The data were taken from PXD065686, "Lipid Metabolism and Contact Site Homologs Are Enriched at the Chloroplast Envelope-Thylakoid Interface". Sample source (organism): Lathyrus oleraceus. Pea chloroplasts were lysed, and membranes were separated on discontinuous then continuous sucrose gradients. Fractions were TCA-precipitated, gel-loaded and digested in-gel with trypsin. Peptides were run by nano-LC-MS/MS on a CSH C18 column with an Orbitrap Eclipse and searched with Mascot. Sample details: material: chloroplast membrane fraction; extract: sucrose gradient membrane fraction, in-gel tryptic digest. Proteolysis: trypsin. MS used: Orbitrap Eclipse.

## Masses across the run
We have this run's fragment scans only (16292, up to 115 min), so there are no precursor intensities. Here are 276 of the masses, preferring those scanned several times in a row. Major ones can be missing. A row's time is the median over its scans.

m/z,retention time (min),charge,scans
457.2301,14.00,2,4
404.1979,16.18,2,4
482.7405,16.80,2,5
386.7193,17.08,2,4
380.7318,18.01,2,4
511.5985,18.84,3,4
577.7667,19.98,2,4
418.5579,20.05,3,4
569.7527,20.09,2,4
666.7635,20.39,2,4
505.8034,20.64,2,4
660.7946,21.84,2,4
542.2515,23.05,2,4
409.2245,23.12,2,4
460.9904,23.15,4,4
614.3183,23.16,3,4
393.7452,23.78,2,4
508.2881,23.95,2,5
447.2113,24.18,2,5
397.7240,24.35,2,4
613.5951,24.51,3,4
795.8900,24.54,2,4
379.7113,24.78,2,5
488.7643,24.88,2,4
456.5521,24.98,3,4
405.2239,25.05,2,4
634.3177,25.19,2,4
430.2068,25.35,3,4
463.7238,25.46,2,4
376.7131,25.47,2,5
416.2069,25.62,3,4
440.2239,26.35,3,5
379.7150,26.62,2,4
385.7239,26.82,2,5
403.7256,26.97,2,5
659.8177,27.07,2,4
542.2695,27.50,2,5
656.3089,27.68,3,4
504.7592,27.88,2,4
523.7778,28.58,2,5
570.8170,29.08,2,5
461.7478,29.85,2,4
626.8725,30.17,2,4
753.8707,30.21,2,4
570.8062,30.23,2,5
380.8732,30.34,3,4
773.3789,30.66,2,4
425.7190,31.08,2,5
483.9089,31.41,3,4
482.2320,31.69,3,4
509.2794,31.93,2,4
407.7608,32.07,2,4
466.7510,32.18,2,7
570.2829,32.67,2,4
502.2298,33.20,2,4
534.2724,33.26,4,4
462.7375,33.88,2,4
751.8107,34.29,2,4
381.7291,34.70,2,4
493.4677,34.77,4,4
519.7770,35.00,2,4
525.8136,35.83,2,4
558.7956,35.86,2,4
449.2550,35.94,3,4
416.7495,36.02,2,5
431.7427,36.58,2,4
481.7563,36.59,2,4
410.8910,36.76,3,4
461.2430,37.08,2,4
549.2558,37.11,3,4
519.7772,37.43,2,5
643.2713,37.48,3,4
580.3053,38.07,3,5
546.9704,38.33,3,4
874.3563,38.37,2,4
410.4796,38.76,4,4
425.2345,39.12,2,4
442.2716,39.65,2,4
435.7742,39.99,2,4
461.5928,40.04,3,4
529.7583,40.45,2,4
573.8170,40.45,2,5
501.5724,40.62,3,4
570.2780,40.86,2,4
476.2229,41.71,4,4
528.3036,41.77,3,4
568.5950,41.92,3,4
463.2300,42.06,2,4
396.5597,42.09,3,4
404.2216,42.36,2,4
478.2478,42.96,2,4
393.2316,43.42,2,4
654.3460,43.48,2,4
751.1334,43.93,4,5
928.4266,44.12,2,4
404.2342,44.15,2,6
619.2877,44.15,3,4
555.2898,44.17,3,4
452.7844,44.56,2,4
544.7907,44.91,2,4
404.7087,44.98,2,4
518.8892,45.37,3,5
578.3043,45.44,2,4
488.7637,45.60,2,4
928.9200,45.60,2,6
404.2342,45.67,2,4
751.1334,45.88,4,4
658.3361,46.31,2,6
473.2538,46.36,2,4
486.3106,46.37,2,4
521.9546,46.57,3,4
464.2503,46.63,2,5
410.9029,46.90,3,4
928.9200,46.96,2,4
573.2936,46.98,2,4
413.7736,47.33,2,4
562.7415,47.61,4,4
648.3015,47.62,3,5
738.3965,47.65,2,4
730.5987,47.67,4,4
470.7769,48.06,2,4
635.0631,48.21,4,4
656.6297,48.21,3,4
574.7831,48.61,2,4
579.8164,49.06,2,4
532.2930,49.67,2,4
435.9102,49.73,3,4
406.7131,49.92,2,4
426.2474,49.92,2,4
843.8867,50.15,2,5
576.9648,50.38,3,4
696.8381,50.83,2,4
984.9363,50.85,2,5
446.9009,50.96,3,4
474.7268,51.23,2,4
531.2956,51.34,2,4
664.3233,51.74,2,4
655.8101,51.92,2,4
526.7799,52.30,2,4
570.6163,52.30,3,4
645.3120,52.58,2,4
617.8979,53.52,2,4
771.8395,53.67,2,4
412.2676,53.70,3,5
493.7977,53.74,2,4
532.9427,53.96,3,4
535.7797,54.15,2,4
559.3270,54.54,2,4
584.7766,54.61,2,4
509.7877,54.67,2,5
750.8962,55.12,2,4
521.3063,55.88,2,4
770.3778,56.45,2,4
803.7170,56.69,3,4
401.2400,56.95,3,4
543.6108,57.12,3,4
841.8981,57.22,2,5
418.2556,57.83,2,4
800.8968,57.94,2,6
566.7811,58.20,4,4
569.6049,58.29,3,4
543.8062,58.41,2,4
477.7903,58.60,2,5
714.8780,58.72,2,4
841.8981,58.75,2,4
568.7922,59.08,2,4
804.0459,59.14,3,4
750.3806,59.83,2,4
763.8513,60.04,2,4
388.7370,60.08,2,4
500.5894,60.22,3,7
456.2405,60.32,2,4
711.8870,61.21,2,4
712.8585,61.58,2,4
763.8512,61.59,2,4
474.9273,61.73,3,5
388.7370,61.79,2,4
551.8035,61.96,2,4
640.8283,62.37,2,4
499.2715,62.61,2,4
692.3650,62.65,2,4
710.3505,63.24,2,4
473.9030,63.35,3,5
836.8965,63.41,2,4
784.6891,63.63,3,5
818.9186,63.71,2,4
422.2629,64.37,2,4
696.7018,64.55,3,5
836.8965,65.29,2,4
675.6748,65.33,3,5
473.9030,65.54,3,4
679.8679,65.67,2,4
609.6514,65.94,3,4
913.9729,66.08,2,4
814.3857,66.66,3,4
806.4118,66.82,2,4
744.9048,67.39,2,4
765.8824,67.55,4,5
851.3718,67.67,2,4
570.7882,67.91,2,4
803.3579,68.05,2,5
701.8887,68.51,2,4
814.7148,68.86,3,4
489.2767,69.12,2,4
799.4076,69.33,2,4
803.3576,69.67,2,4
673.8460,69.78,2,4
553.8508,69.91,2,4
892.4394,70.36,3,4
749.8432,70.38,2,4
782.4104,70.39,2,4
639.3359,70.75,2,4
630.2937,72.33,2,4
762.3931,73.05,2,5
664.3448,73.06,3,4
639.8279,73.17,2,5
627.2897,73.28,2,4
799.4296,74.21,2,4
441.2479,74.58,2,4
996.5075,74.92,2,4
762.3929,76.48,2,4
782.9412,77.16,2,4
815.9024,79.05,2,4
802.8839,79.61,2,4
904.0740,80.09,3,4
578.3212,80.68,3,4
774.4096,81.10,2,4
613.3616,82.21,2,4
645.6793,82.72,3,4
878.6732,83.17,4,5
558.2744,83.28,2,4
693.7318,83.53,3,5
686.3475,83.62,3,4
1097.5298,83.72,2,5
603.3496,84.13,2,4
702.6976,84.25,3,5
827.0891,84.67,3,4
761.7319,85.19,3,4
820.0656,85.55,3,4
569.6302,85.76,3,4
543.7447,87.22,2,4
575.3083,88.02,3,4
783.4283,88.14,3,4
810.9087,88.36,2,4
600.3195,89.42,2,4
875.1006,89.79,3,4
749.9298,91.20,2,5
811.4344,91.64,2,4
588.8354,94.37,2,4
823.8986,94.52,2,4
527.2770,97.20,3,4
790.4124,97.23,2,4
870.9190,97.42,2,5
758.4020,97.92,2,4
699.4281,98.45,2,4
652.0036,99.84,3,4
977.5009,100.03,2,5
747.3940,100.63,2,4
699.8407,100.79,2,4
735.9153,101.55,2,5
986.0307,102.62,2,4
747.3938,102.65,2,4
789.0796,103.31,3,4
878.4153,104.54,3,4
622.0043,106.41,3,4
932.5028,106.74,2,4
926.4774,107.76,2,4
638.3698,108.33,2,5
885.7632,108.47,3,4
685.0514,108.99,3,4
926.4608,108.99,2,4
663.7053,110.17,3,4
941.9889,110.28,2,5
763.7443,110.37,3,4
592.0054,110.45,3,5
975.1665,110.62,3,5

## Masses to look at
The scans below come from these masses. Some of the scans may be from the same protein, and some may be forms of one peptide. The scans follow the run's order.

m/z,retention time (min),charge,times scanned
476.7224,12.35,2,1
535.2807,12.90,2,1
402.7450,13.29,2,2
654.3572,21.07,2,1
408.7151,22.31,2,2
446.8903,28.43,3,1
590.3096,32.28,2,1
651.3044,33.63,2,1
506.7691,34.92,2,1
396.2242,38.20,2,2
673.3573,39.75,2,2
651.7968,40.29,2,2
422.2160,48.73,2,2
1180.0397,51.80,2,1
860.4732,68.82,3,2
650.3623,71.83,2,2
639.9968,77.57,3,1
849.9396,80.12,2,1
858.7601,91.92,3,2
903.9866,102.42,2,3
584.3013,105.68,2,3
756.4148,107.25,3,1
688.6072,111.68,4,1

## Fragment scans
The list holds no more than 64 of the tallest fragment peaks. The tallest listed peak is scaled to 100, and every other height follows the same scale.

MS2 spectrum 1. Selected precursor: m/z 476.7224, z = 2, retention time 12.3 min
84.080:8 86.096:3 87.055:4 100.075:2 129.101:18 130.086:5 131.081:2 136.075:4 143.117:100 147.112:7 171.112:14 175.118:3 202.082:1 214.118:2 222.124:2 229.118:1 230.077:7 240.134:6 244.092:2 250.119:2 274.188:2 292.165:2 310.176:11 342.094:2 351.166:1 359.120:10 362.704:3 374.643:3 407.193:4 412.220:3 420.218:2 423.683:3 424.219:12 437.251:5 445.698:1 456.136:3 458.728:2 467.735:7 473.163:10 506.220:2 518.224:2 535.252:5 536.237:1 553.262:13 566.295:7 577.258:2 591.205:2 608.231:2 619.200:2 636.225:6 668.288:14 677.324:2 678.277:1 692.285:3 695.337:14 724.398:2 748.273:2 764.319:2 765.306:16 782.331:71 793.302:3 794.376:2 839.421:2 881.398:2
What each peak is: y(1) = 147.112, y(2) = 310.176, y(3) = 424.219, y(4) = 553.262, y(5) = 668.288, y(6) = 782.331, y(7) = 881.398, b(2) = 171.112, y(1)-H2O = 129.101, y(1)-NH3 = 130.086, y(2)-H2O = 292.165, y(3)-NH3 = 407.193, y(4)-H2O = 535.252, y(4)-NH3 = 536.237, y(6)-H2O = 764.319, y(6)-NH3 = 765.306, a(2) = 143.117, internal-ND-CO = 202.082, internal-VN = 214.118, internal-ND = 230.077, internal-EN = 244.092, internal-NDE = 359.120, internal-NDEN = 473.163, imm K-NH3 = 84.080, imm N = 87.055, imm Y = 136.075
Match: AVNDENYK (99%)
Protein: ABC transporter B member 28 (KIW84_013051, A0A9D5GX69)

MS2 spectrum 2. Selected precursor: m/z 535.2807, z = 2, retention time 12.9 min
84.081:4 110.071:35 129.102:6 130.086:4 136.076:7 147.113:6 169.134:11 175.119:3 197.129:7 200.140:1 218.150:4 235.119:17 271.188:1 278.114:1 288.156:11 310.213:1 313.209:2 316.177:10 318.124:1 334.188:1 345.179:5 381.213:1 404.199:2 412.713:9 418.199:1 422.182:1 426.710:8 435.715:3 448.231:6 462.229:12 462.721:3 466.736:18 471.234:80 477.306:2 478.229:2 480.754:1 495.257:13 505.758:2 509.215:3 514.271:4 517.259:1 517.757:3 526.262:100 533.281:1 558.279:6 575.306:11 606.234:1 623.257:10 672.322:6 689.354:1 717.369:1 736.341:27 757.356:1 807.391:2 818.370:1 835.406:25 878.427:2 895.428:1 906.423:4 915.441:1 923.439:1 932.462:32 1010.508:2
What each peak is: y(1) = 147.113, y(2) = 218.150, y(3) = 381.213, y(4) = 495.257, y(6) = 757.356, b(2) = 313.209, b(4) = 575.306, b(4)++ = 288.156, b(5) = 689.354, b(5)++ = 345.179, b(6)++ = 426.710, b(7)++ = 462.229, y(1)-H2O = 129.102, y(1)-NH3 = 130.086, y(2)-H2O = 200.140, y(4)-NH3 = 478.229, b(4)-NH3 = 558.279, b(5)-NH3 = 672.322, b(6)-NH3++ = 418.199, b(7)-NH3 = 906.423, imm K-NH3 = 84.081, imm Y = 136.076
Match: RRFDNYAK (99%)
Protein: Photosystem I reaction center subunit III (KIW84_014646, A0A9D5BNZ7)

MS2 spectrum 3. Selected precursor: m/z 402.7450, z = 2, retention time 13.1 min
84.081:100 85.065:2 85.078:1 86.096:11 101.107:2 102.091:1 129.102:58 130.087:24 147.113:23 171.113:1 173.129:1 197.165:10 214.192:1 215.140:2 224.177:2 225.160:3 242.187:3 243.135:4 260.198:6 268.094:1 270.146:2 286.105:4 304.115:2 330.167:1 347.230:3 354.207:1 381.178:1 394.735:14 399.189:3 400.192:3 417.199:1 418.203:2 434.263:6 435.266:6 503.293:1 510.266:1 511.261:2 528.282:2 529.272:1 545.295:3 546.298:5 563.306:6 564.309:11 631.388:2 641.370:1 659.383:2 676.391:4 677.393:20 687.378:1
What each peak is: y(1) = 147.113, y(2) = 260.198, y(3) = 347.230, y(4) = 434.263, y(5) = 563.306, y(6) = 676.391, b(2) = 242.187, b(5) = 545.295, y(1)-H2O = 129.102, y(1)-NH3 = 130.087, b(2)-H2O = 224.177, b(2)-NH3 = 225.160, b(3)-NH3 = 354.207, a(1) = 101.107, a(2) = 214.192, internal-ESS-H2O = 286.105, internal-ESS = 304.115, internal-LES = 330.167, internal-LESS = 417.199, imm K-NH3 = 84.081, imm L/I = 86.096
Match: KLESSLK (99%)
Protein: Photosystem I reaction center subunit III (KIW84_014646, A0A9D5BNZ7)

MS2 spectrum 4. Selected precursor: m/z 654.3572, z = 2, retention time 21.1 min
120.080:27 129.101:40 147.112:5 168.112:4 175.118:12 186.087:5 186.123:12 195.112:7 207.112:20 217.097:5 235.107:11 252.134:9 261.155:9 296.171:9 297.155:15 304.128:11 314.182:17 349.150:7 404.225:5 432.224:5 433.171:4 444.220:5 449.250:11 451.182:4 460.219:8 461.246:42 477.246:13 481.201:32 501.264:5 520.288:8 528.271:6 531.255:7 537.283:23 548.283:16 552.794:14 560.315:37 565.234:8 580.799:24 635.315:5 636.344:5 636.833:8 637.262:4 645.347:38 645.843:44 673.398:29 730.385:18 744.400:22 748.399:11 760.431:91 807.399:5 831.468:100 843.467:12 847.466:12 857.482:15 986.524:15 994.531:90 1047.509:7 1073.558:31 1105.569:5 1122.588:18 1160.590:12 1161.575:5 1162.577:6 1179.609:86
What each peak is: y(1) = 175.118, y(3) = 404.225, y(4) = 461.246, y(5) = 560.315, y(6) = 673.398, y(7) = 760.431, y(8) = 831.468, y(9) = 994.531, y(10) = 1122.588, y(11) = 1179.609, b(2) = 186.123, b(3) = 314.182, b(4) = 477.246, b(5) = 548.283, b(6) = 635.315, b(7) = 748.399, b(8) = 847.466, y(4)-NH3 = 444.220, y(10)-NH3 = 1105.569, y(10)-H2O++ = 552.794, y(11)-NH3 = 1162.577, b(2)-H2O = 168.112, b(3)-H2O = 296.171, b(3)-NH3 = 297.155, b(4)-NH3 = 460.219, b(5)-NH3 = 531.255, b(7)-H2O = 730.385, a(4) = 449.250, a(5) = 520.288, p-H2O++ = 645.347, p-NH3++ = 645.843, internal-GQ = 186.087, internal-YA-CO = 207.112, internal-YA = 235.107, internal-GQY = 349.150
Match: KGQYASLVGTQR (99%)
Protein: ABC transporter B member 28 (KIW84_013051, A0A9D5GX69)

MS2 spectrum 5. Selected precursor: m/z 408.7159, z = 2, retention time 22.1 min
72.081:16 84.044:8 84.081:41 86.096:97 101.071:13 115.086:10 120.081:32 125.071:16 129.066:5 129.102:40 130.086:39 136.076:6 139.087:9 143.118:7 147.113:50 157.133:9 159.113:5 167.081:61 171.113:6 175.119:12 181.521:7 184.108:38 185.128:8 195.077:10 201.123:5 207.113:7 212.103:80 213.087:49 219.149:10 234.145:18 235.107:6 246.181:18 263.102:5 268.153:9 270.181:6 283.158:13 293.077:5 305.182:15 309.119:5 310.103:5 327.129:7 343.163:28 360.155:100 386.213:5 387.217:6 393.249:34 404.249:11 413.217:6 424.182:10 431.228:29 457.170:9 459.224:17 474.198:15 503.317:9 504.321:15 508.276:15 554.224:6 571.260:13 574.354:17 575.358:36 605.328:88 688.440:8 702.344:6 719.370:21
What each peak is: y(1) = 147.113, y(2) = 246.181, y(3) = 393.249, y(4) = 508.276, y(5) = 605.328, y(6) = 719.370, b(2) = 212.103, b(4) = 424.182, y(1)-H2O = 129.102, y(1)-NH3 = 130.086, y(6)-NH3 = 702.344, b(2)-NH3 = 195.077, b(5)-NH3 = 554.224, a(2) = 184.108, internal-NPD = 327.129, internal-PDF = 360.155, internal-PDFV = 459.224, internal-NPDF = 474.198, imm V = 72.081, imm K-NH3 = 84.081, imm F = 120.081
Match: PNPDFVK (99%)
Protein: Rhodanese-like domain-containing protein 9 (KIW84_032379, A0A9D5AYL7)

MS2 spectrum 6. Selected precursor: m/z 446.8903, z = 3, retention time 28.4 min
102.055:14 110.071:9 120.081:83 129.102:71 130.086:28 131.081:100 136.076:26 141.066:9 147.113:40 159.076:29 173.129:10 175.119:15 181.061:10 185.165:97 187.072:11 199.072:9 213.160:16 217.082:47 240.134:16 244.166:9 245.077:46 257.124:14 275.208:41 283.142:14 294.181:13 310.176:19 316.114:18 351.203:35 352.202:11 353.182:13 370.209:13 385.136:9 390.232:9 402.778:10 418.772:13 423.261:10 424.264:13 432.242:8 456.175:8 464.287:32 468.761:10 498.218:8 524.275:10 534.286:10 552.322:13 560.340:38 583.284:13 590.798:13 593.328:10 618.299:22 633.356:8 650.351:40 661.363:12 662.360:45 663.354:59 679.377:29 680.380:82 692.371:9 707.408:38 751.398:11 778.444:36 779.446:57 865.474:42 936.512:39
What each peak is: y(1) = 147.113, y(2) = 275.208, y(3) = 390.232, y(5) = 560.340, y(6) = 707.408, y(7) = 778.444, y(8) = 865.474, y(9) = 936.512, y(9)++ = 468.761, y(11)++ = 590.798, b(2) = 159.076, y(1)-H2O = 129.102, y(1)-NH3 = 130.086, y(10)-H2O++ = 524.275, b(2)-H2O = 141.066, b(4)-H2O = 385.136, b(5)-H2O = 456.175, a(2) = 131.081, internal-ADE = 316.114, imm E = 102.055, imm F = 120.081
Match: SADEASAFIGDKK (99%)
Protein: Protein disulfide-isomerase (KIW84_052612, A0A9D4WP68)
Apparently also in the isolation window: EKEEATGELGFK, 3+, precursor 446.56. Ions: y(2) = 294.181, y(3) = 351.203, y(4) = 464.287, y(5) = 593.328, y(6) = 650.351, y(7) = 751.398

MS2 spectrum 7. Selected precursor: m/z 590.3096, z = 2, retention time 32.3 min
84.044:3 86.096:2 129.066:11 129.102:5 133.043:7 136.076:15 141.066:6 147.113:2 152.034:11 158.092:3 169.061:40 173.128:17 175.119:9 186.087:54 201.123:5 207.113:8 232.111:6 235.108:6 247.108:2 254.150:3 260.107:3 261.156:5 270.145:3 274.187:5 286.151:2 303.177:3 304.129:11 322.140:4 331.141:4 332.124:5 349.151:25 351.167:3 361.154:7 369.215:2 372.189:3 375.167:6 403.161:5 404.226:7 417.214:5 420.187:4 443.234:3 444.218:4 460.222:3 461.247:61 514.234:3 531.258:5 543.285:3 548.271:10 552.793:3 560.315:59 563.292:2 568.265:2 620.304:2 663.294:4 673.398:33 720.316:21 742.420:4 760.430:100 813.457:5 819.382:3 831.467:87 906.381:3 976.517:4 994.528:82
Compared with scan 4, this peptide measures about 128.10 Da lighter. Recurring here: scan 4's y(1), y(3), y(4), y(5), y(6), y(7), y(8) and y(9). Moved by the same mass: scan 4's b(3) to 186.087 (b(2) here), b(4) to 349.151 (b(3) here), b(5) to 420.187 (b(4) here), b(7) to 620.304 (b(6) here).
What each peak is: y(1) = 175.119, y(2) = 303.177, y(3) = 404.226, y(4) = 461.247, y(5) = 560.315, y(6) = 673.398, y(7) = 760.430, y(8) = 831.467, y(9) = 994.528, b(2) = 186.087, b(3) = 349.151, b(4) = 420.187, b(6) = 620.304, y(2)-NH3 = 286.151, y(4)-H2O = 443.234, y(4)-NH3 = 444.218, y(5)-NH3 = 543.285, y(7)-H2O = 742.420, y(8)-H2O = 813.457, y(9)-H2O = 976.517, y(10)-H2O++ = 552.793, b(2)-NH3 = 169.061, b(3)-H2O = 331.141, b(3)-NH3 = 332.124, b(4)-NH3 = 403.161, a(2) = 158.092, internal-YA-CO = 207.113, internal-YA = 235.108, internal-YAS-H2O = 304.129, internal-YAS = 322.140, imm Q-NH3 = 84.044, imm L/I = 86.096, imm Y = 136.076
Match: GQYASLVGTQR (99%)
Protein: ABC transporter B member 28 (KIW84_013051, A0A9D5GX69)
Apparently also in the isolation window: SLC[+57.0215]VAC[+57.0215]GSNVGDGTENK, 3+, precursor 589.93. Ions: y(1) = 147.113, b(2) = 201.123, y(2) = 261.156, b(3) = 361.154, b(4) = 460.222, b(5) = 531.258, y(5) = 548.271, y(6) = 663.294, y(7) = 720.316, y(8) = 819.382

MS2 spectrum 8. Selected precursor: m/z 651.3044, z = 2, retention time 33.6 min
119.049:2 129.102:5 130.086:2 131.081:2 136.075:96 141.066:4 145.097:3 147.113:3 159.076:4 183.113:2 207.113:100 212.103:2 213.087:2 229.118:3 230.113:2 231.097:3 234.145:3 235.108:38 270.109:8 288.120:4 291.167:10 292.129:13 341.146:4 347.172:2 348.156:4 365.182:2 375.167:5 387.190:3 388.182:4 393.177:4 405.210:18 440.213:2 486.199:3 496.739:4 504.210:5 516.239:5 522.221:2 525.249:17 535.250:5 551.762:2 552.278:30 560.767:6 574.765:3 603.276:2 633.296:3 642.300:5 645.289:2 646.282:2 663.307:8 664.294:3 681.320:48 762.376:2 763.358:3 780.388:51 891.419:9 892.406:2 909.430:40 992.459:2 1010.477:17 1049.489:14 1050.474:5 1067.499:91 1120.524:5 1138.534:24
What each peak is: y(1) = 147.113, y(2) = 234.145, y(3) = 291.167, y(4) = 405.210, y(5) = 552.278, y(6) = 681.320, y(7) = 780.388, y(8) = 909.430, y(9) = 1010.477, y(10) = 1067.499, y(11) = 1138.534, b(2) = 235.108, b(3) = 292.129, b(4) = 393.177, b(5) = 522.221, y(1)-H2O = 129.102, y(1)-NH3 = 130.086, y(4)-NH3 = 388.182, y(5)-NH3 = 535.250, y(6)-H2O = 663.307, y(6)-NH3 = 664.294, y(7)-H2O = 762.376, y(7)-NH3 = 763.358, y(8)-H2O = 891.419, y(8)-NH3 = 892.406, y(9)-H2O = 992.459, y(9)-H2O++ = 496.739, y(10)-H2O = 1049.489, y(10)-NH3 = 1050.474, y(10)-H2O++ = 525.249, y(11)-H2O = 1120.524, y(11)-H2O++ = 560.767, b(4)-H2O = 375.167, b(5)-H2O = 504.210, b(6)-H2O = 603.276, a(2) = 207.113, a(4) = 365.182, p-H2O++ = 642.300, internal-GT-CO = 131.081, internal-GT-H2O = 141.066, internal-GT = 159.076, internal-AGT-H2O = 212.103, internal-TE-H2O = 213.087, internal-EV = 229.118, internal-AGT = 230.113, internal-TE = 231.097, internal-GTE-H2O = 270.109, internal-GTE = 288.120, internal-GTEV = 387.190, imm Y = 136.075
Match: YAGTEVEFNGSK (99%)
Protein: 20 kDa chaperonin, chloroplastic (KIW84_040675, A0A9D4X7V9)

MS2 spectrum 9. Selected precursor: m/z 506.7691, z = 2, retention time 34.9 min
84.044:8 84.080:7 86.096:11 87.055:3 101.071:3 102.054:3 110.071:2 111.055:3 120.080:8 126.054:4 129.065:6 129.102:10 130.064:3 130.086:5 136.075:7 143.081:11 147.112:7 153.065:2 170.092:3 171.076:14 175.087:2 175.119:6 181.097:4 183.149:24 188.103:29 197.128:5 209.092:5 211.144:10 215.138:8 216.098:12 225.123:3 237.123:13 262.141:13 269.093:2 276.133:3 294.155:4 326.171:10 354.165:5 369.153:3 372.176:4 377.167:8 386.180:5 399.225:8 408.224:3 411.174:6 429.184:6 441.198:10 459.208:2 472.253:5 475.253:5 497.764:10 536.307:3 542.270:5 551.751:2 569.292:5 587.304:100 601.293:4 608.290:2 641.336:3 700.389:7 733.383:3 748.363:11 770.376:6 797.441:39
What each peak is: y(1) = 147.112, y(2) = 262.141, y(3) = 377.167, y(5) = 587.304, y(5)++ = 294.155, y(6) = 700.389, y(7) = 797.441, y(7)++ = 399.225, b(2) = 216.098, y(1)-H2O = 129.102, y(1)-NH3 = 130.086, y(5)-H2O = 569.292, b(4)-H2O = 408.224, b(7)-H2O = 733.383, a(1) = 87.055, a(2) = 188.103, p-H2O++ = 497.764, internal-PI-CO = 183.149, internal-PI = 211.144, internal-PID = 326.171, internal-PIDD = 441.198, internal-PIPID = 536.307, imm K-NH3 = 84.080, imm L/I = 86.096
Match: NTPIPIDDK (99%)
Protein: Sodium/pyruvate cotransporter bass2 (KIW84_041444, A0A9D5ALA9)

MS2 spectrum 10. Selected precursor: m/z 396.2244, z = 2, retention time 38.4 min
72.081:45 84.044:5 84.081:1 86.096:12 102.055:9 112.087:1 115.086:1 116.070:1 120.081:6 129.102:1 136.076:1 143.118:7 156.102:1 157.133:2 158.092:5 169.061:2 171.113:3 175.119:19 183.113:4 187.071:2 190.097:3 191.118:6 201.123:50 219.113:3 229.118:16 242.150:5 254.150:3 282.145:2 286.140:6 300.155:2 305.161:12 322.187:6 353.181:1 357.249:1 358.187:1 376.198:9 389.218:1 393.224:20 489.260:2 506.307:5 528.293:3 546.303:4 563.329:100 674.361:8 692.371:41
What each peak is: y(1) = 175.119, y(2) = 322.187, y(3) = 393.224, y(4) = 506.307, y(5) = 563.329, y(6) = 692.371, b(2) = 229.118, b(3) = 286.140, y(1)-NH3 = 158.092, y(2)-NH3 = 305.161, y(3)-NH3 = 376.198, y(5)-NH3 = 546.303, y(6)-H2O = 674.361, a(2) = 201.123, internal-GI-CO = 143.118, internal-EG-H2O = 169.061, internal-GI = 171.113, internal-EG = 187.071, internal-AF-CO = 191.118, internal-AF = 219.113, internal-GIA = 242.150, internal-EGI-H2O = 282.145, internal-EGI = 300.155, internal-GIAF = 389.218, imm V = 72.081, imm E-H2O = 84.044, imm L/I = 86.096, imm E = 102.055, imm R-NH3 = 112.087, imm F = 120.081
Match: VEGIAFR (99%)
Protein: Protein TIC 22, chloroplastic (TIC22, Q9ZST9)

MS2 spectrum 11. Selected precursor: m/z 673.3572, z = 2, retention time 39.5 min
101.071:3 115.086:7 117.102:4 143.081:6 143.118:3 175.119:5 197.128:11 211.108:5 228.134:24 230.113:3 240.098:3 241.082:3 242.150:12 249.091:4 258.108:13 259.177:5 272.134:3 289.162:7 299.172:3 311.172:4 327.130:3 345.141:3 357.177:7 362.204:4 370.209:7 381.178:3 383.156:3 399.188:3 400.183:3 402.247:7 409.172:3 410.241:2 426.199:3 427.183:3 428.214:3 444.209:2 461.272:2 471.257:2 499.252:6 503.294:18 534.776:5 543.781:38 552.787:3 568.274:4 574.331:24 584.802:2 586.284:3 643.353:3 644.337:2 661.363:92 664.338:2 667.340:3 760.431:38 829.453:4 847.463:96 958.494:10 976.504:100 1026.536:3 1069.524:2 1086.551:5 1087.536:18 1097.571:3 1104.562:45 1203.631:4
What each peak is: y(1) = 175.119, y(2) = 289.162, y(3) = 402.247, y(4) = 503.294, y(5) = 574.331, y(6) = 661.363, y(7) = 760.431, y(8) = 847.463, y(9) = 976.504, y(10) = 1104.562, y(10)++ = 552.787, y(11) = 1203.631, b(2) = 143.081, b(3) = 242.150, b(4) = 370.209, b(5) = 499.252, b(6) = 586.284, y(2)-NH3 = 272.134, y(6)-H2O = 643.353, y(6)-NH3 = 644.337, y(8)-H2O = 829.453, y(9)-H2O = 958.494, y(10)-H2O = 1086.551, y(10)-NH3 = 1087.536, y(10)-H2O++ = 543.781, b(6)-H2O = 568.274, b(7)-H2O = 667.340, a(2) = 115.086, a(5) = 471.257, internal-VQ = 228.134, internal-QE-CO = 230.113, internal-QE-H2O = 240.098, internal-QE = 258.108, internal-AVQ = 299.172, internal-QES-H2O = 327.130, internal-QES = 345.141, internal-VQE = 357.177, internal-AVQE = 428.214, internal-VQES = 444.209, imm Q = 101.071
Match: AAVQESVSATLNR (99%)
Protein: Photosynthesis system II assembly factor Ycf48/Hcf136-like domain-containing protein (KIW84_074030, A0A9D4ZY36)

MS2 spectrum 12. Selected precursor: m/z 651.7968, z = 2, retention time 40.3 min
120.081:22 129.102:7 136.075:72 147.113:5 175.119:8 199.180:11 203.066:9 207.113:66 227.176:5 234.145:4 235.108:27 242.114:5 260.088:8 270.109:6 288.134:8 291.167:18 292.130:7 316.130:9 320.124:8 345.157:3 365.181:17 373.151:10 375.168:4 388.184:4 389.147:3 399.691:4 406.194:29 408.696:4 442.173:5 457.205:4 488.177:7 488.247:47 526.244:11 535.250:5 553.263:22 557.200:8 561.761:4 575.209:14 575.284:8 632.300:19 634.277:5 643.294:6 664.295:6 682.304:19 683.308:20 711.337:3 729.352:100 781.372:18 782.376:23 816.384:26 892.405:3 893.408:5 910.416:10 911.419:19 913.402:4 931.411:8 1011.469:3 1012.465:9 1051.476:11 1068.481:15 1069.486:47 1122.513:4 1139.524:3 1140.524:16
Against scan 8, this peptide measures about 0.98 Da heavier. The peaks in common include that scan's b(2), b(3), y(1), y(2) and y(3). Moved by the same mass: scan 8's y(4) to 406.194, y(5) to 553.263, y(6) to 682.304, y(7) to 781.372, y(8) to 910.416.
What each peak is: y(1) = 147.113, y(2) = 234.145, y(3) = 291.167, y(4) = 406.194, y(5) = 553.263, y(6) = 682.304, y(7) = 781.372, y(8) = 910.416, y(9) = 1011.469, y(10) = 1068.481, y(11) = 1139.524, b(2) = 235.108, b(3) = 292.130, y(1)-H2O = 129.102, y(4)-H2O = 388.184, y(5)-H2O = 535.250, y(6)-H2O = 664.295, y(8)-H2O = 892.405, b(4)-H2O = 375.168, a(2) = 207.113, internal-N[+0.9840]GS = 260.088, internal-FN[+0.9840]G = 320.124, imm F = 120.081, imm Y = 136.075
Match: YAGTEVEFN[+0.9840]GSK (99%)
Protein: 20 kDa chaperonin, chloroplastic (KIW84_040675, A0A9D4X7V9)

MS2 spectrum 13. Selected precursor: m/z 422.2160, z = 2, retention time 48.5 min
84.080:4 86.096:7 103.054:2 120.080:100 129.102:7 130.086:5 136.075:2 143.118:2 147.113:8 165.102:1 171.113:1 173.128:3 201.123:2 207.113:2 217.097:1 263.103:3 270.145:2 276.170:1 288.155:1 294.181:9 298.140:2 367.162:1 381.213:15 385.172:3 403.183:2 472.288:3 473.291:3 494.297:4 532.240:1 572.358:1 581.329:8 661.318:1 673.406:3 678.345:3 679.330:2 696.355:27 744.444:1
What each peak is: y(1) = 147.113, y(2) = 294.181, y(3) = 381.213, y(4) = 494.297, y(5) = 581.329, y(6) = 696.355, b(2) = 263.103, y(1)-H2O = 129.102, y(1)-NH3 = 130.086, y(2)-H2O = 276.170, y(6)-H2O = 678.345, y(6)-NH3 = 679.330, b(5)-H2O = 532.240, internal-SI-CO = 173.128, internal-SI = 201.123, internal-SIS-H2O = 270.145, internal-SIS = 288.155, internal-N[+0.9840]SIS = 403.183, imm K-NH3 = 84.080, imm L/I = 86.096, imm F = 120.080
Match: FN[+0.9840]SISFK (99%)
Protein: Photosynthesis system II assembly factor Ycf48/Hcf136-like domain-containing protein (KIW84_074030, A0A9D4ZY36)

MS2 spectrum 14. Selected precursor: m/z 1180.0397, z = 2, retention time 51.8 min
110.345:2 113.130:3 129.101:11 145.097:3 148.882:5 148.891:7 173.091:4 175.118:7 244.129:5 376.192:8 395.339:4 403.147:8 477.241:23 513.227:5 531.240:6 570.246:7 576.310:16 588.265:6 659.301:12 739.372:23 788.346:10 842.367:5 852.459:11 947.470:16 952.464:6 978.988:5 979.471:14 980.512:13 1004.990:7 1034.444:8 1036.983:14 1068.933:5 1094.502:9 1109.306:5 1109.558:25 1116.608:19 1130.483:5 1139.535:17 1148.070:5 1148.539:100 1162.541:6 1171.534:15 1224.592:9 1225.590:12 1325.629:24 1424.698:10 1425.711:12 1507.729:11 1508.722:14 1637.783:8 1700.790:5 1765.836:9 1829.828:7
What each peak is: y(1) = 175.118, y(3) = 376.192, y(4) = 477.241, y(5) = 576.310, y(6) = 739.372, y(7) = 852.459, y(9) = 980.512, y(10) = 1109.558, y(11) = 1224.592, y(12) = 1325.629, y(13) = 1424.698, y(15) = 1700.790, y(18)++ = 978.988, b(2) = 173.091, b(4) = 403.147, b(5) = 531.240, b(6) = 588.265, b(7) = 659.301, b(8) = 788.346, b(10) = 1034.444, y(14)-CH4SO = 1507.729, y(15)-NH3++ = 842.367, b(5)-H2O = 513.227, b(6)-H2O = 570.246, a(2) = 145.097, p-NH3++ = 1171.534, internal-DK = 244.129, y(11) isotope = 1225.590, y(13) isotope = 1425.711, y(14)-CH4SO isotope = 1508.722
Match: ATDDKGAEM[+15.9949]VTDEGAIYVTSNR (99%)
Protein: Photosynthesis system II assembly factor Ycf48/Hcf136-like domain-containing protein (KIW84_074030, A0A9D4ZY36)

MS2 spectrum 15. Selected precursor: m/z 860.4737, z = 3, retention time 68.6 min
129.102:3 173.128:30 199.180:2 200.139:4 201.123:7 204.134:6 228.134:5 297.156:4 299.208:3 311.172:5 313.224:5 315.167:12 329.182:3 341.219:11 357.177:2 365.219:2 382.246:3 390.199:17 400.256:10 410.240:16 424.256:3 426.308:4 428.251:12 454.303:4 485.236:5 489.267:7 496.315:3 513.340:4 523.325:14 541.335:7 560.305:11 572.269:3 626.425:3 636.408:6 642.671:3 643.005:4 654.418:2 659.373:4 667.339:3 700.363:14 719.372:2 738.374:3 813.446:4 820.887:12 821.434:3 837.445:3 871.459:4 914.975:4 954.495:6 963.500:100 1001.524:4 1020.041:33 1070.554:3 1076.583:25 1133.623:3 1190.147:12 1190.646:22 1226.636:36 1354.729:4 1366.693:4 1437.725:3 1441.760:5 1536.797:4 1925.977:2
What each peak is: y(2) = 204.134, y(4) = 390.199, y(5) = 489.267, y(6) = 560.305, y(7) = 659.373, y(11) = 1001.524, y(13) = 1226.636, y(14) = 1354.729, y(15) = 1441.760, y(18)++ = 871.459, y(19)++ = 914.975, y(20) = 1925.977, y(20)++ = 963.500, y(21)++ = 1020.041, y(22)++ = 1076.583, y(25)++ = 1190.147, b(2) = 201.123, b(4) = 315.167, b(5) = 428.251, b(6) = 541.335, b(7) = 654.418, y(1)-H2O = 129.102, y(20)-H2O++ = 954.495, b(4)-H2O = 297.156, b(5)-H2O = 410.240, b(6)-H2O = 523.325, b(7)-H2O = 636.408, a(2) = 173.128, a(5) = 400.256, a(6) = 513.340, a(7) = 626.425, internal-GGI = 228.134, internal-GGII = 341.219, internal-PSTA = 357.177, internal-PSTAQ = 485.236, internal-PSTAQS = 572.269, y(25)++ isotope = 1190.646
Match: TVGGIILPSTAQSKPQGGEVVAVGEGK (99%)
Protein: 20 kDa chaperonin, chloroplastic (KIW84_040675, A0A9D4X7V9)

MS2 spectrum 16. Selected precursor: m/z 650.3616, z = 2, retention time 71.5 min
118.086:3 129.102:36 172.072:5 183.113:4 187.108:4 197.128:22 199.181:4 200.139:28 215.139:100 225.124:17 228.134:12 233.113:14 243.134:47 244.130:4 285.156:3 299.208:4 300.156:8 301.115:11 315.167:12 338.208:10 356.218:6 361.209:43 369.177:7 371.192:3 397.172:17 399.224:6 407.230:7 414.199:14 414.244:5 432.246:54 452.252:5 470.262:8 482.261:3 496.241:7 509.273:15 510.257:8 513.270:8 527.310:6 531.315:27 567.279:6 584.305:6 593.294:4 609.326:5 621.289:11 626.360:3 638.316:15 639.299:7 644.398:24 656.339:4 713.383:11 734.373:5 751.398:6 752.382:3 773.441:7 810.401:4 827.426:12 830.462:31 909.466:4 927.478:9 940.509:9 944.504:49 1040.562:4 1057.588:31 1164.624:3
What each peak is: y(1) = 118.086, y(2) = 233.113, y(3) = 361.209, y(4) = 432.246, y(5) = 531.315, y(6) = 644.398, y(7) = 773.441, y(8) = 830.462, y(9) = 944.504, y(10) = 1057.588, b(2) = 243.134, b(3) = 356.218, b(4) = 470.262, y(9)-NH3 = 927.478, y(10)-NH3 = 1040.562, b(2)-H2O = 225.124, b(3)-H2O = 338.208, b(4)-H2O = 452.252, b(5)-H2O = 509.273, b(5)-NH3 = 510.257, b(6)-H2O = 638.316, b(6)-NH3 = 639.299, b(7)-H2O = 751.398, b(7)-NH3 = 752.382, b(11)-H2O = 1164.624, a(2) = 215.139, internal-NG = 172.072, internal-AK = 200.139, internal-LN = 228.134, internal-KD = 244.130, internal-LNG = 285.156, internal-VAK = 299.208, internal-GEL = 300.156, internal-NGE = 301.115, internal-AKD = 315.167, internal-GELV = 399.224, internal-LNGE = 414.199
Match: ELLNGELVAKDV (99%)
Protein: Photosystem I reaction center subunit III (KIW84_014646, A0A9D5BNZ7)

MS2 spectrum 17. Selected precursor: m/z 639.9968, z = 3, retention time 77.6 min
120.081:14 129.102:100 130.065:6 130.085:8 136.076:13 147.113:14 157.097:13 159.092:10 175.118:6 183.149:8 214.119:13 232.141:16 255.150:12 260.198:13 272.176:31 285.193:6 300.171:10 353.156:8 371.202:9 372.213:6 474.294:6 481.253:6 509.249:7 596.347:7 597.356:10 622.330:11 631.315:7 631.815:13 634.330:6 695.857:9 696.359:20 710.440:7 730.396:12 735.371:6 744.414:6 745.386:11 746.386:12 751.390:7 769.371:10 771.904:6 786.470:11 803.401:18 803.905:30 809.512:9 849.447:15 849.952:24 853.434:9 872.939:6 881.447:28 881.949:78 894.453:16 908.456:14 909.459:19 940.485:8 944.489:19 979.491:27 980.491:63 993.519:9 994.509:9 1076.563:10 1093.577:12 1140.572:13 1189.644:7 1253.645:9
What each peak is: y(1) = 147.113, y(2) = 260.198, y(4) = 474.294, y(8) = 894.453, y(9) = 993.519, y(10) = 1140.572, y(11) = 1253.645, y(12)++ = 695.857, y(14)++ = 803.401, y(16)++ = 881.447, b(2) = 157.097, b(3) = 214.119, y(1)-NH3 = 130.085, y(10)-CH4SO = 1076.563, y(11)-CH4SO = 1189.644, y(16)-CH4SO++ = 849.447, y(16)-NH3++ = 872.939, a(2) = 129.102, internal-SQH = 353.156, imm F = 120.081, y(14)++ isotope = 803.905, y(16)-CH4SO++ isotope = 849.952
Match: GVGVSQHIM[+15.9949]VGSFEDVLK (99%)
Protein: Protein TIC 22, chloroplastic (TIC22, Q9ZST9)

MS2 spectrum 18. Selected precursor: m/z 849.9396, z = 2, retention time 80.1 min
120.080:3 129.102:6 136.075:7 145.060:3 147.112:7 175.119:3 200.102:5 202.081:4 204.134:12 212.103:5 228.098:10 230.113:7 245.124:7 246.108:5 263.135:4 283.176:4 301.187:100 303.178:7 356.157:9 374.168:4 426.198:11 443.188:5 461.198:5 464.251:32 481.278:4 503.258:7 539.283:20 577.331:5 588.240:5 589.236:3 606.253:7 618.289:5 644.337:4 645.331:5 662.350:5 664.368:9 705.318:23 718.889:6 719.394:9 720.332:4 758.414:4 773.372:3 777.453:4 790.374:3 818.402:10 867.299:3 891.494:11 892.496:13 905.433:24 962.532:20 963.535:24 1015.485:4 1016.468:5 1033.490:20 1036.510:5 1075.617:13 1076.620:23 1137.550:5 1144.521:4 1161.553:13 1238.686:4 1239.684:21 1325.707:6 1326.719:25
What each peak is: y(1) = 147.112, y(2) = 204.134, y(3) = 301.187, y(4) = 464.251, y(5) = 577.331, y(6) = 664.368, y(7) = 777.453, y(8) = 891.494, y(9) = 962.532, y(10) = 1075.617, y(11) = 1238.686, y(12) = 1325.707, b(2) = 145.060, b(3) = 246.108, b(4) = 374.168, b(5) = 461.198, y(1)-H2O = 129.102, y(3)-H2O = 283.176, b(3)-H2O = 228.098, b(4)-H2O = 356.157, b(5)-H2O = 443.188, b(6)-H2O = 606.253, b(8)-H2O = 790.374, internal-TQ-H2O = 212.103, internal-TQ = 230.113, imm Y = 136.075, y(8) isotope = 892.496, y(9) isotope = 963.535
Match: SGTQSYLANLSLYPGK (99%)
Protein: Variant 3 (KIW84_023422, A0A9D5BB75)

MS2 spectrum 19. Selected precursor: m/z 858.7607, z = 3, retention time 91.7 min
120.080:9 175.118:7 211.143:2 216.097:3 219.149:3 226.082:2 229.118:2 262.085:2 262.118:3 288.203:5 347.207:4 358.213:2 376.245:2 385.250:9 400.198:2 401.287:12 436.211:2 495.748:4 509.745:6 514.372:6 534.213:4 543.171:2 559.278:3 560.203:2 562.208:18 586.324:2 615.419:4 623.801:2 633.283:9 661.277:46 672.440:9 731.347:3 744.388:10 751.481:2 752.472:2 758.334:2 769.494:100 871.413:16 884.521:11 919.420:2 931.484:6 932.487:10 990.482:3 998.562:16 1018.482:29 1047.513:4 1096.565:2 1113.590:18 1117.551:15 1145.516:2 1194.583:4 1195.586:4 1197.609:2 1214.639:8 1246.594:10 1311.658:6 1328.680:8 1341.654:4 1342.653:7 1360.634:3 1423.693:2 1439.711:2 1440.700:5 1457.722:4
What each peak is: y(1) = 175.118, y(2) = 288.203, y(3) = 401.287, y(4) = 514.372, y(5) = 615.419, y(6) = 672.440, y(7) = 769.494, y(7)++ = 385.250, y(8) = 884.521, y(9) = 998.562, y(10) = 1113.590, y(11) = 1214.639, y(12) = 1328.680, y(13) = 1457.722, b(2) = 262.085, b(4) = 562.208, b(5) = 661.277, b(6) = 758.334, b(7) = 871.413, b(7)++ = 436.211, b(8) = 1018.482, b(8)++ = 509.745, b(9) = 1117.551, b(9)++ = 559.278, b(10) = 1246.594, b(10)++ = 623.801, b(11) = 1360.634, b(12)++ = 731.347, y(7)-H2O = 751.481, y(7)-NH3 = 752.472, y(7)-H2O++ = 376.245, y(10)-NH3 = 1096.565, y(11)-NH3 = 1197.609, y(12)-NH3 = 1311.658, y(13)-H2O = 1439.711, y(13)-NH3 = 1440.700, a(4) = 534.213, a(5) = 633.283, a(8) = 990.482, internal-PL = 211.143, internal-NT = 216.097, internal-VE = 229.118, internal-PLF = 358.213, internal-YHV = 400.198, internal-PLFVE = 586.324, imm F = 120.080
Match: TC[+57.0215]YHVPLFVENTDNDPGTILLR (99%)
Protein: Rhodanese-like domain-containing protein 9 (KIW84_032379, A0A9D5AYL7)

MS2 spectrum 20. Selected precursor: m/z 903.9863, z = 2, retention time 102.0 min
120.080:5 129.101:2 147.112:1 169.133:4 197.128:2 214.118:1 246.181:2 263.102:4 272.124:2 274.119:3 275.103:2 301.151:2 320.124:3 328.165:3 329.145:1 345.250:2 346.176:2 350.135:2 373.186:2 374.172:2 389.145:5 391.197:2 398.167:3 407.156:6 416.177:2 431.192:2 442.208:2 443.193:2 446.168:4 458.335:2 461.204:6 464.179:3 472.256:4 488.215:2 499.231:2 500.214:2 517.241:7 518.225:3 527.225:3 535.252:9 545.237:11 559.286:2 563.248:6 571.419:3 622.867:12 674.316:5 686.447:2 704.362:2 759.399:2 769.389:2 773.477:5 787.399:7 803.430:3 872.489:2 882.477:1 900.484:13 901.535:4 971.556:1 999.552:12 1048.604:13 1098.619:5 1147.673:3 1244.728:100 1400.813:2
What each peak is: y(1) = 147.112, y(2) = 246.181, y(3) = 345.250, y(4) = 458.335, y(5) = 571.419, y(6) = 686.447, y(7) = 773.477, y(8) = 901.535, y(9) = 1048.604, y(10) = 1147.673, y(11) = 1244.728, y(11)++ = 622.867, y(13) = 1400.813, b(4) = 407.156, b(5) = 464.179, b(6) = 563.248, y(1)-H2O = 129.101, b(3)-H2O = 274.119, b(4)-H2O = 389.145, b(5)-H2O = 446.168, b(6)-H2O = 545.237, a(6) = 535.252, internal-VP-CO = 169.133, internal-VP = 197.128, internal-FD = 263.102, internal-DGV = 272.124, internal-FDG = 320.124, internal-SFD = 350.135, internal-PVFQ = 472.256, internal-PVFQS = 559.286, internal-PVFQSD = 674.316, imm F = 120.080
Match: GSFDGVPVFQSDLLVVK (99%)
Protein: Protein TIC 22, chloroplastic (TIC22, Q9ZST9)

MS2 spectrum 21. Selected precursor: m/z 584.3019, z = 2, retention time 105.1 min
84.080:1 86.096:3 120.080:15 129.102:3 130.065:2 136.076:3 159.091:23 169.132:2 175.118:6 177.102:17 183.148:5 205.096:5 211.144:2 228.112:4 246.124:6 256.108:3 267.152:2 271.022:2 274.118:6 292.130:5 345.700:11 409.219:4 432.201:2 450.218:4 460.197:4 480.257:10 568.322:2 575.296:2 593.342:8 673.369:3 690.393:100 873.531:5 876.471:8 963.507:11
What each peak is: y(1) = 175.118, y(3) = 409.219, y(4) = 480.257, y(5) = 593.342, y(6) = 690.393, y(6)++ = 345.700, y(7) = 876.471, y(8) = 963.507, b(2) = 205.096, b(3) = 292.130, y(6)-NH3 = 673.369, b(3)-H2O = 274.118, b(4)-H2O = 460.197, a(2) = 177.102, p-H2O++ = 575.296, internal-PI-CO = 183.148, internal-PI = 211.144, imm L/I = 86.096, imm F = 120.080, imm Y = 136.076, imm W = 159.091
Match: GFSWPIAAYR (99%)
Protein: Photosystem I reaction center subunit III (KIW84_014646, A0A9D5BNZ7)

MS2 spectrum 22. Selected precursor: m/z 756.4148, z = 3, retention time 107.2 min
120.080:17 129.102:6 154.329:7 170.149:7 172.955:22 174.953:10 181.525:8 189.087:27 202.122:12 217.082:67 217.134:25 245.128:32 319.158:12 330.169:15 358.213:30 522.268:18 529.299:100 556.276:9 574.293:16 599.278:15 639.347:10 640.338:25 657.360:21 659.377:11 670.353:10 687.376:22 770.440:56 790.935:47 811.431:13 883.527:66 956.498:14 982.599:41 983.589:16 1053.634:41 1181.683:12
What each peak is: y(3) = 319.158, y(5) = 529.299, y(6) = 657.360, y(7) = 770.440, y(8) = 883.527, y(9) = 982.599, y(10) = 1053.634, y(11) = 1181.683, y(15)++ = 790.935, b(2) = 217.082, b(3) = 330.169, b(5) = 574.293, b(6) = 687.376, y(1)-H2O = 129.102, y(6)-H2O = 639.347, y(6)-NH3 = 640.338, b(5)-H2O = 556.276, a(2) = 189.087, a(6) = 659.377, internal-PF-CO = 217.134, internal-PF = 245.128, internal-LPF = 358.213, internal-PSNTQA = 599.278, imm F = 120.080
Match: SELPFLPSNTQAVILQPLGDK (99%)
Protein: Variant 3 (KIW84_023422, A0A9D5BB75)

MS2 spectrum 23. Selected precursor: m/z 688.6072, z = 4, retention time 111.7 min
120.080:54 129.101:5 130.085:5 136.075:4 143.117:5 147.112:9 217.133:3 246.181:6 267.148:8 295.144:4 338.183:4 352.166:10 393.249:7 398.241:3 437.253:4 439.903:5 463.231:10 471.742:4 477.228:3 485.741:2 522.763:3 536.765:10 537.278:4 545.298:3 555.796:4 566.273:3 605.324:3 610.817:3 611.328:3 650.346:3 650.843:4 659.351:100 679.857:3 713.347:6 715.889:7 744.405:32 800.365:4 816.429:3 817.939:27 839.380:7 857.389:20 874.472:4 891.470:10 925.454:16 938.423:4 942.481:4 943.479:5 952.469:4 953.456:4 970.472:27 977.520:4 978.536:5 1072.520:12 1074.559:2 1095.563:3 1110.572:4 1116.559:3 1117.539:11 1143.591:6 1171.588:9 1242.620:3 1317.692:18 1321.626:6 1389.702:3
Against scan 5, the neutral mass is about 1934.98 Da heavier. Recurring here: scan 5's y(1), y(2), y(3) and y(5).
What each peak is: y(1) = 147.112, y(2) = 246.181, y(3) = 393.249, y(5) = 605.324, y(7) = 816.429, y(10)++ = 610.817, y(11) = 1317.692, y(11)++ = 659.351, y(11)+++ = 439.903, y(12)++ = 715.889, y(13)++ = 744.405, y(14)++ = 817.939, y(15)++ = 891.470, b(3) = 338.183, b(5) = 566.273, b(6) = 713.347, b(7) = 800.365, b(8) = 857.389, b(9) = 970.472, b(9)++ = 485.741, b(10) = 1117.539, b(12) = 1321.626, y(1)-H2O = 129.101, y(1)-NH3 = 130.085, y(11)-H2O++ = 650.346, y(11)-NH3++ = 650.843, b(8)-H2O = 839.380, b(9)-H2O = 952.469, b(9)-NH3 = 953.456, b(9)-NH3++ = 477.228, b(21)-NH3++ = 1171.588, a(9) = 942.481, internal-FF-CO = 267.148, internal-FF = 295.144, internal-FFG = 352.166, imm F = 120.080, a(9) isotope = 943.479
Match: TVHNNFSGLFFGIPFTRPNPDFVK (99%)
Protein: Rhodanese-like domain-containing protein 9 (KIW84_032379, A0A9D5AYL7)

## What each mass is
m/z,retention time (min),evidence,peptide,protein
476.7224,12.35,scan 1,AVNDENYK,ABC transporter B member 28 (A0A9D5GX69)
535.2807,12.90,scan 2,RRFDNYAK,Photosystem I reaction center subunit III (A0A9D5BNZ7)
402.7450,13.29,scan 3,KLESSLK,Photosystem I reaction center subunit III (A0A9D5BNZ7)
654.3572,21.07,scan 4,KGQYASLVGTQR,ABC transporter B member 28 (A0A9D5GX69)
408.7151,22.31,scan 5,PNPDFVK,Rhodanese-like domain-containing protein 9 (A0A9D5AYL7)
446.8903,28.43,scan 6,SADEASAFIGDKK,Protein disulfide-isomerase (A0A9D4WP68)
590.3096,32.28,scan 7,GQYASLVGTQR,ABC transporter B member 28 (A0A9D5GX69)
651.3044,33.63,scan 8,YAGTEVEFNGSK,"20 kDa chaperonin, chloroplastic (A0A9D4X7V9)"
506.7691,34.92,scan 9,NTPIPIDDK,Sodium/pyruvate cotransporter bass2 (A0A9D5ALA9)
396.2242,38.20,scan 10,VEGIAFR,TIC22
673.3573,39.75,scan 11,AAVQESVSATLNR,Photosynthesis system II assembly factor Ycf48/Hcf136-like domain-containing protein (A0A9D4ZY36)
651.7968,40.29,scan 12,YAGTEVEFN[+0.9840]GSK,"20 kDa chaperonin, chloroplastic (A0A9D4X7V9)"
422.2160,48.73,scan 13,FN[+0.9840]SISFK,Photosynthesis system II assembly factor Ycf48/Hcf136-like domain-containing protein (A0A9D4ZY36)
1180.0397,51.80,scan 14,ATDDKGAEM[+15.9949]VTDEGAIYVTSNR,Photosynthesis system II assembly factor Ycf48/Hcf136-like domain-containing protein (A0A9D4ZY36)
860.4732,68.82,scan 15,TVGGIILPSTAQSKPQGGEVVAVGEGK,"20 kDa chaperonin, chloroplastic (A0A9D4X7V9)"
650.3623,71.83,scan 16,ELLNGELVAKDV,Photosystem I reaction center subunit III (A0A9D5BNZ7)
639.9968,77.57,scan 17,GVGVSQHIM[+15.9949]VGSFEDVLK,TIC22
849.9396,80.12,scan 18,SGTQSYLANLSLYPGK,Variant 3 (A0A9D5BB75)
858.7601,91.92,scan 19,TC[+57.0215]YHVPLFVENTDNDPGTILLR,Rhodanese-like domain-containing protein 9 (A0A9D5AYL7)
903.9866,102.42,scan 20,GSFDGVPVFQSDLLVVK,TIC22
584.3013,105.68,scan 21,GFSWPIAAYR,Photosystem I reaction center subunit III (A0A9D5BNZ7)
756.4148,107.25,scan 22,SELPFLPSNTQAVILQPLGDK,Variant 3 (A0A9D5BB75)
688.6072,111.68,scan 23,TVHNNFSGLFFGIPFTRPNPDFVK,Rhodanese-like domain-containing protein 9 (A0A9D5AYL7)

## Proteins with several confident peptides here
- Scans 1, 4 and 7: 3 peptides of ABC transporter B member 28 (KIW84_013051, A0A9D5GX69). These scans cover residues 428-435 and 701-712 of its 716 residues.
- Scans 2, 3, 16 and 21: 4 peptides of Photosystem I reaction center subunit III (KIW84_014646, A0A9D5BNZ7). These scans cover residues 127-133, 154-161 and 236-257 of its 257 residues.
- Scans 5, 19 and 23: 3 peptides of Rhodanese-like domain-containing protein 9 (KIW84_032379, A0A9D5AYL7). These scans cover residues 82-127 of its 234 residues.
- Scans 8, 12 and 15: 2 peptides of 20 kDa chaperonin, chloroplastic (KIW84_040675, A0A9D4X7V9). These scans cover residues 80-106 and 128-139 of its 253 residues.
- Scans 10, 17 and 20: 3 peptides of Protein TIC 22, chloroplastic (TIC22, Q9ZST9). These scans cover residues 132-138, 158-174 and 203-220 of its 252 residues.
- Scans 11, 13 and 14: 3 peptides of Photosynthesis system II assembly factor Ycf48/Hcf136-like domain-containing protein (KIW84_074030, A0A9D4ZY36). These scans cover residues 138-144, 185-206 and 212-224 of its 394 residues.
- Scans 18 and 22: 2 peptides of Variant 3 (KIW84_023422, A0A9D5BB75). These scans cover residues 217-253 of its 297 residues.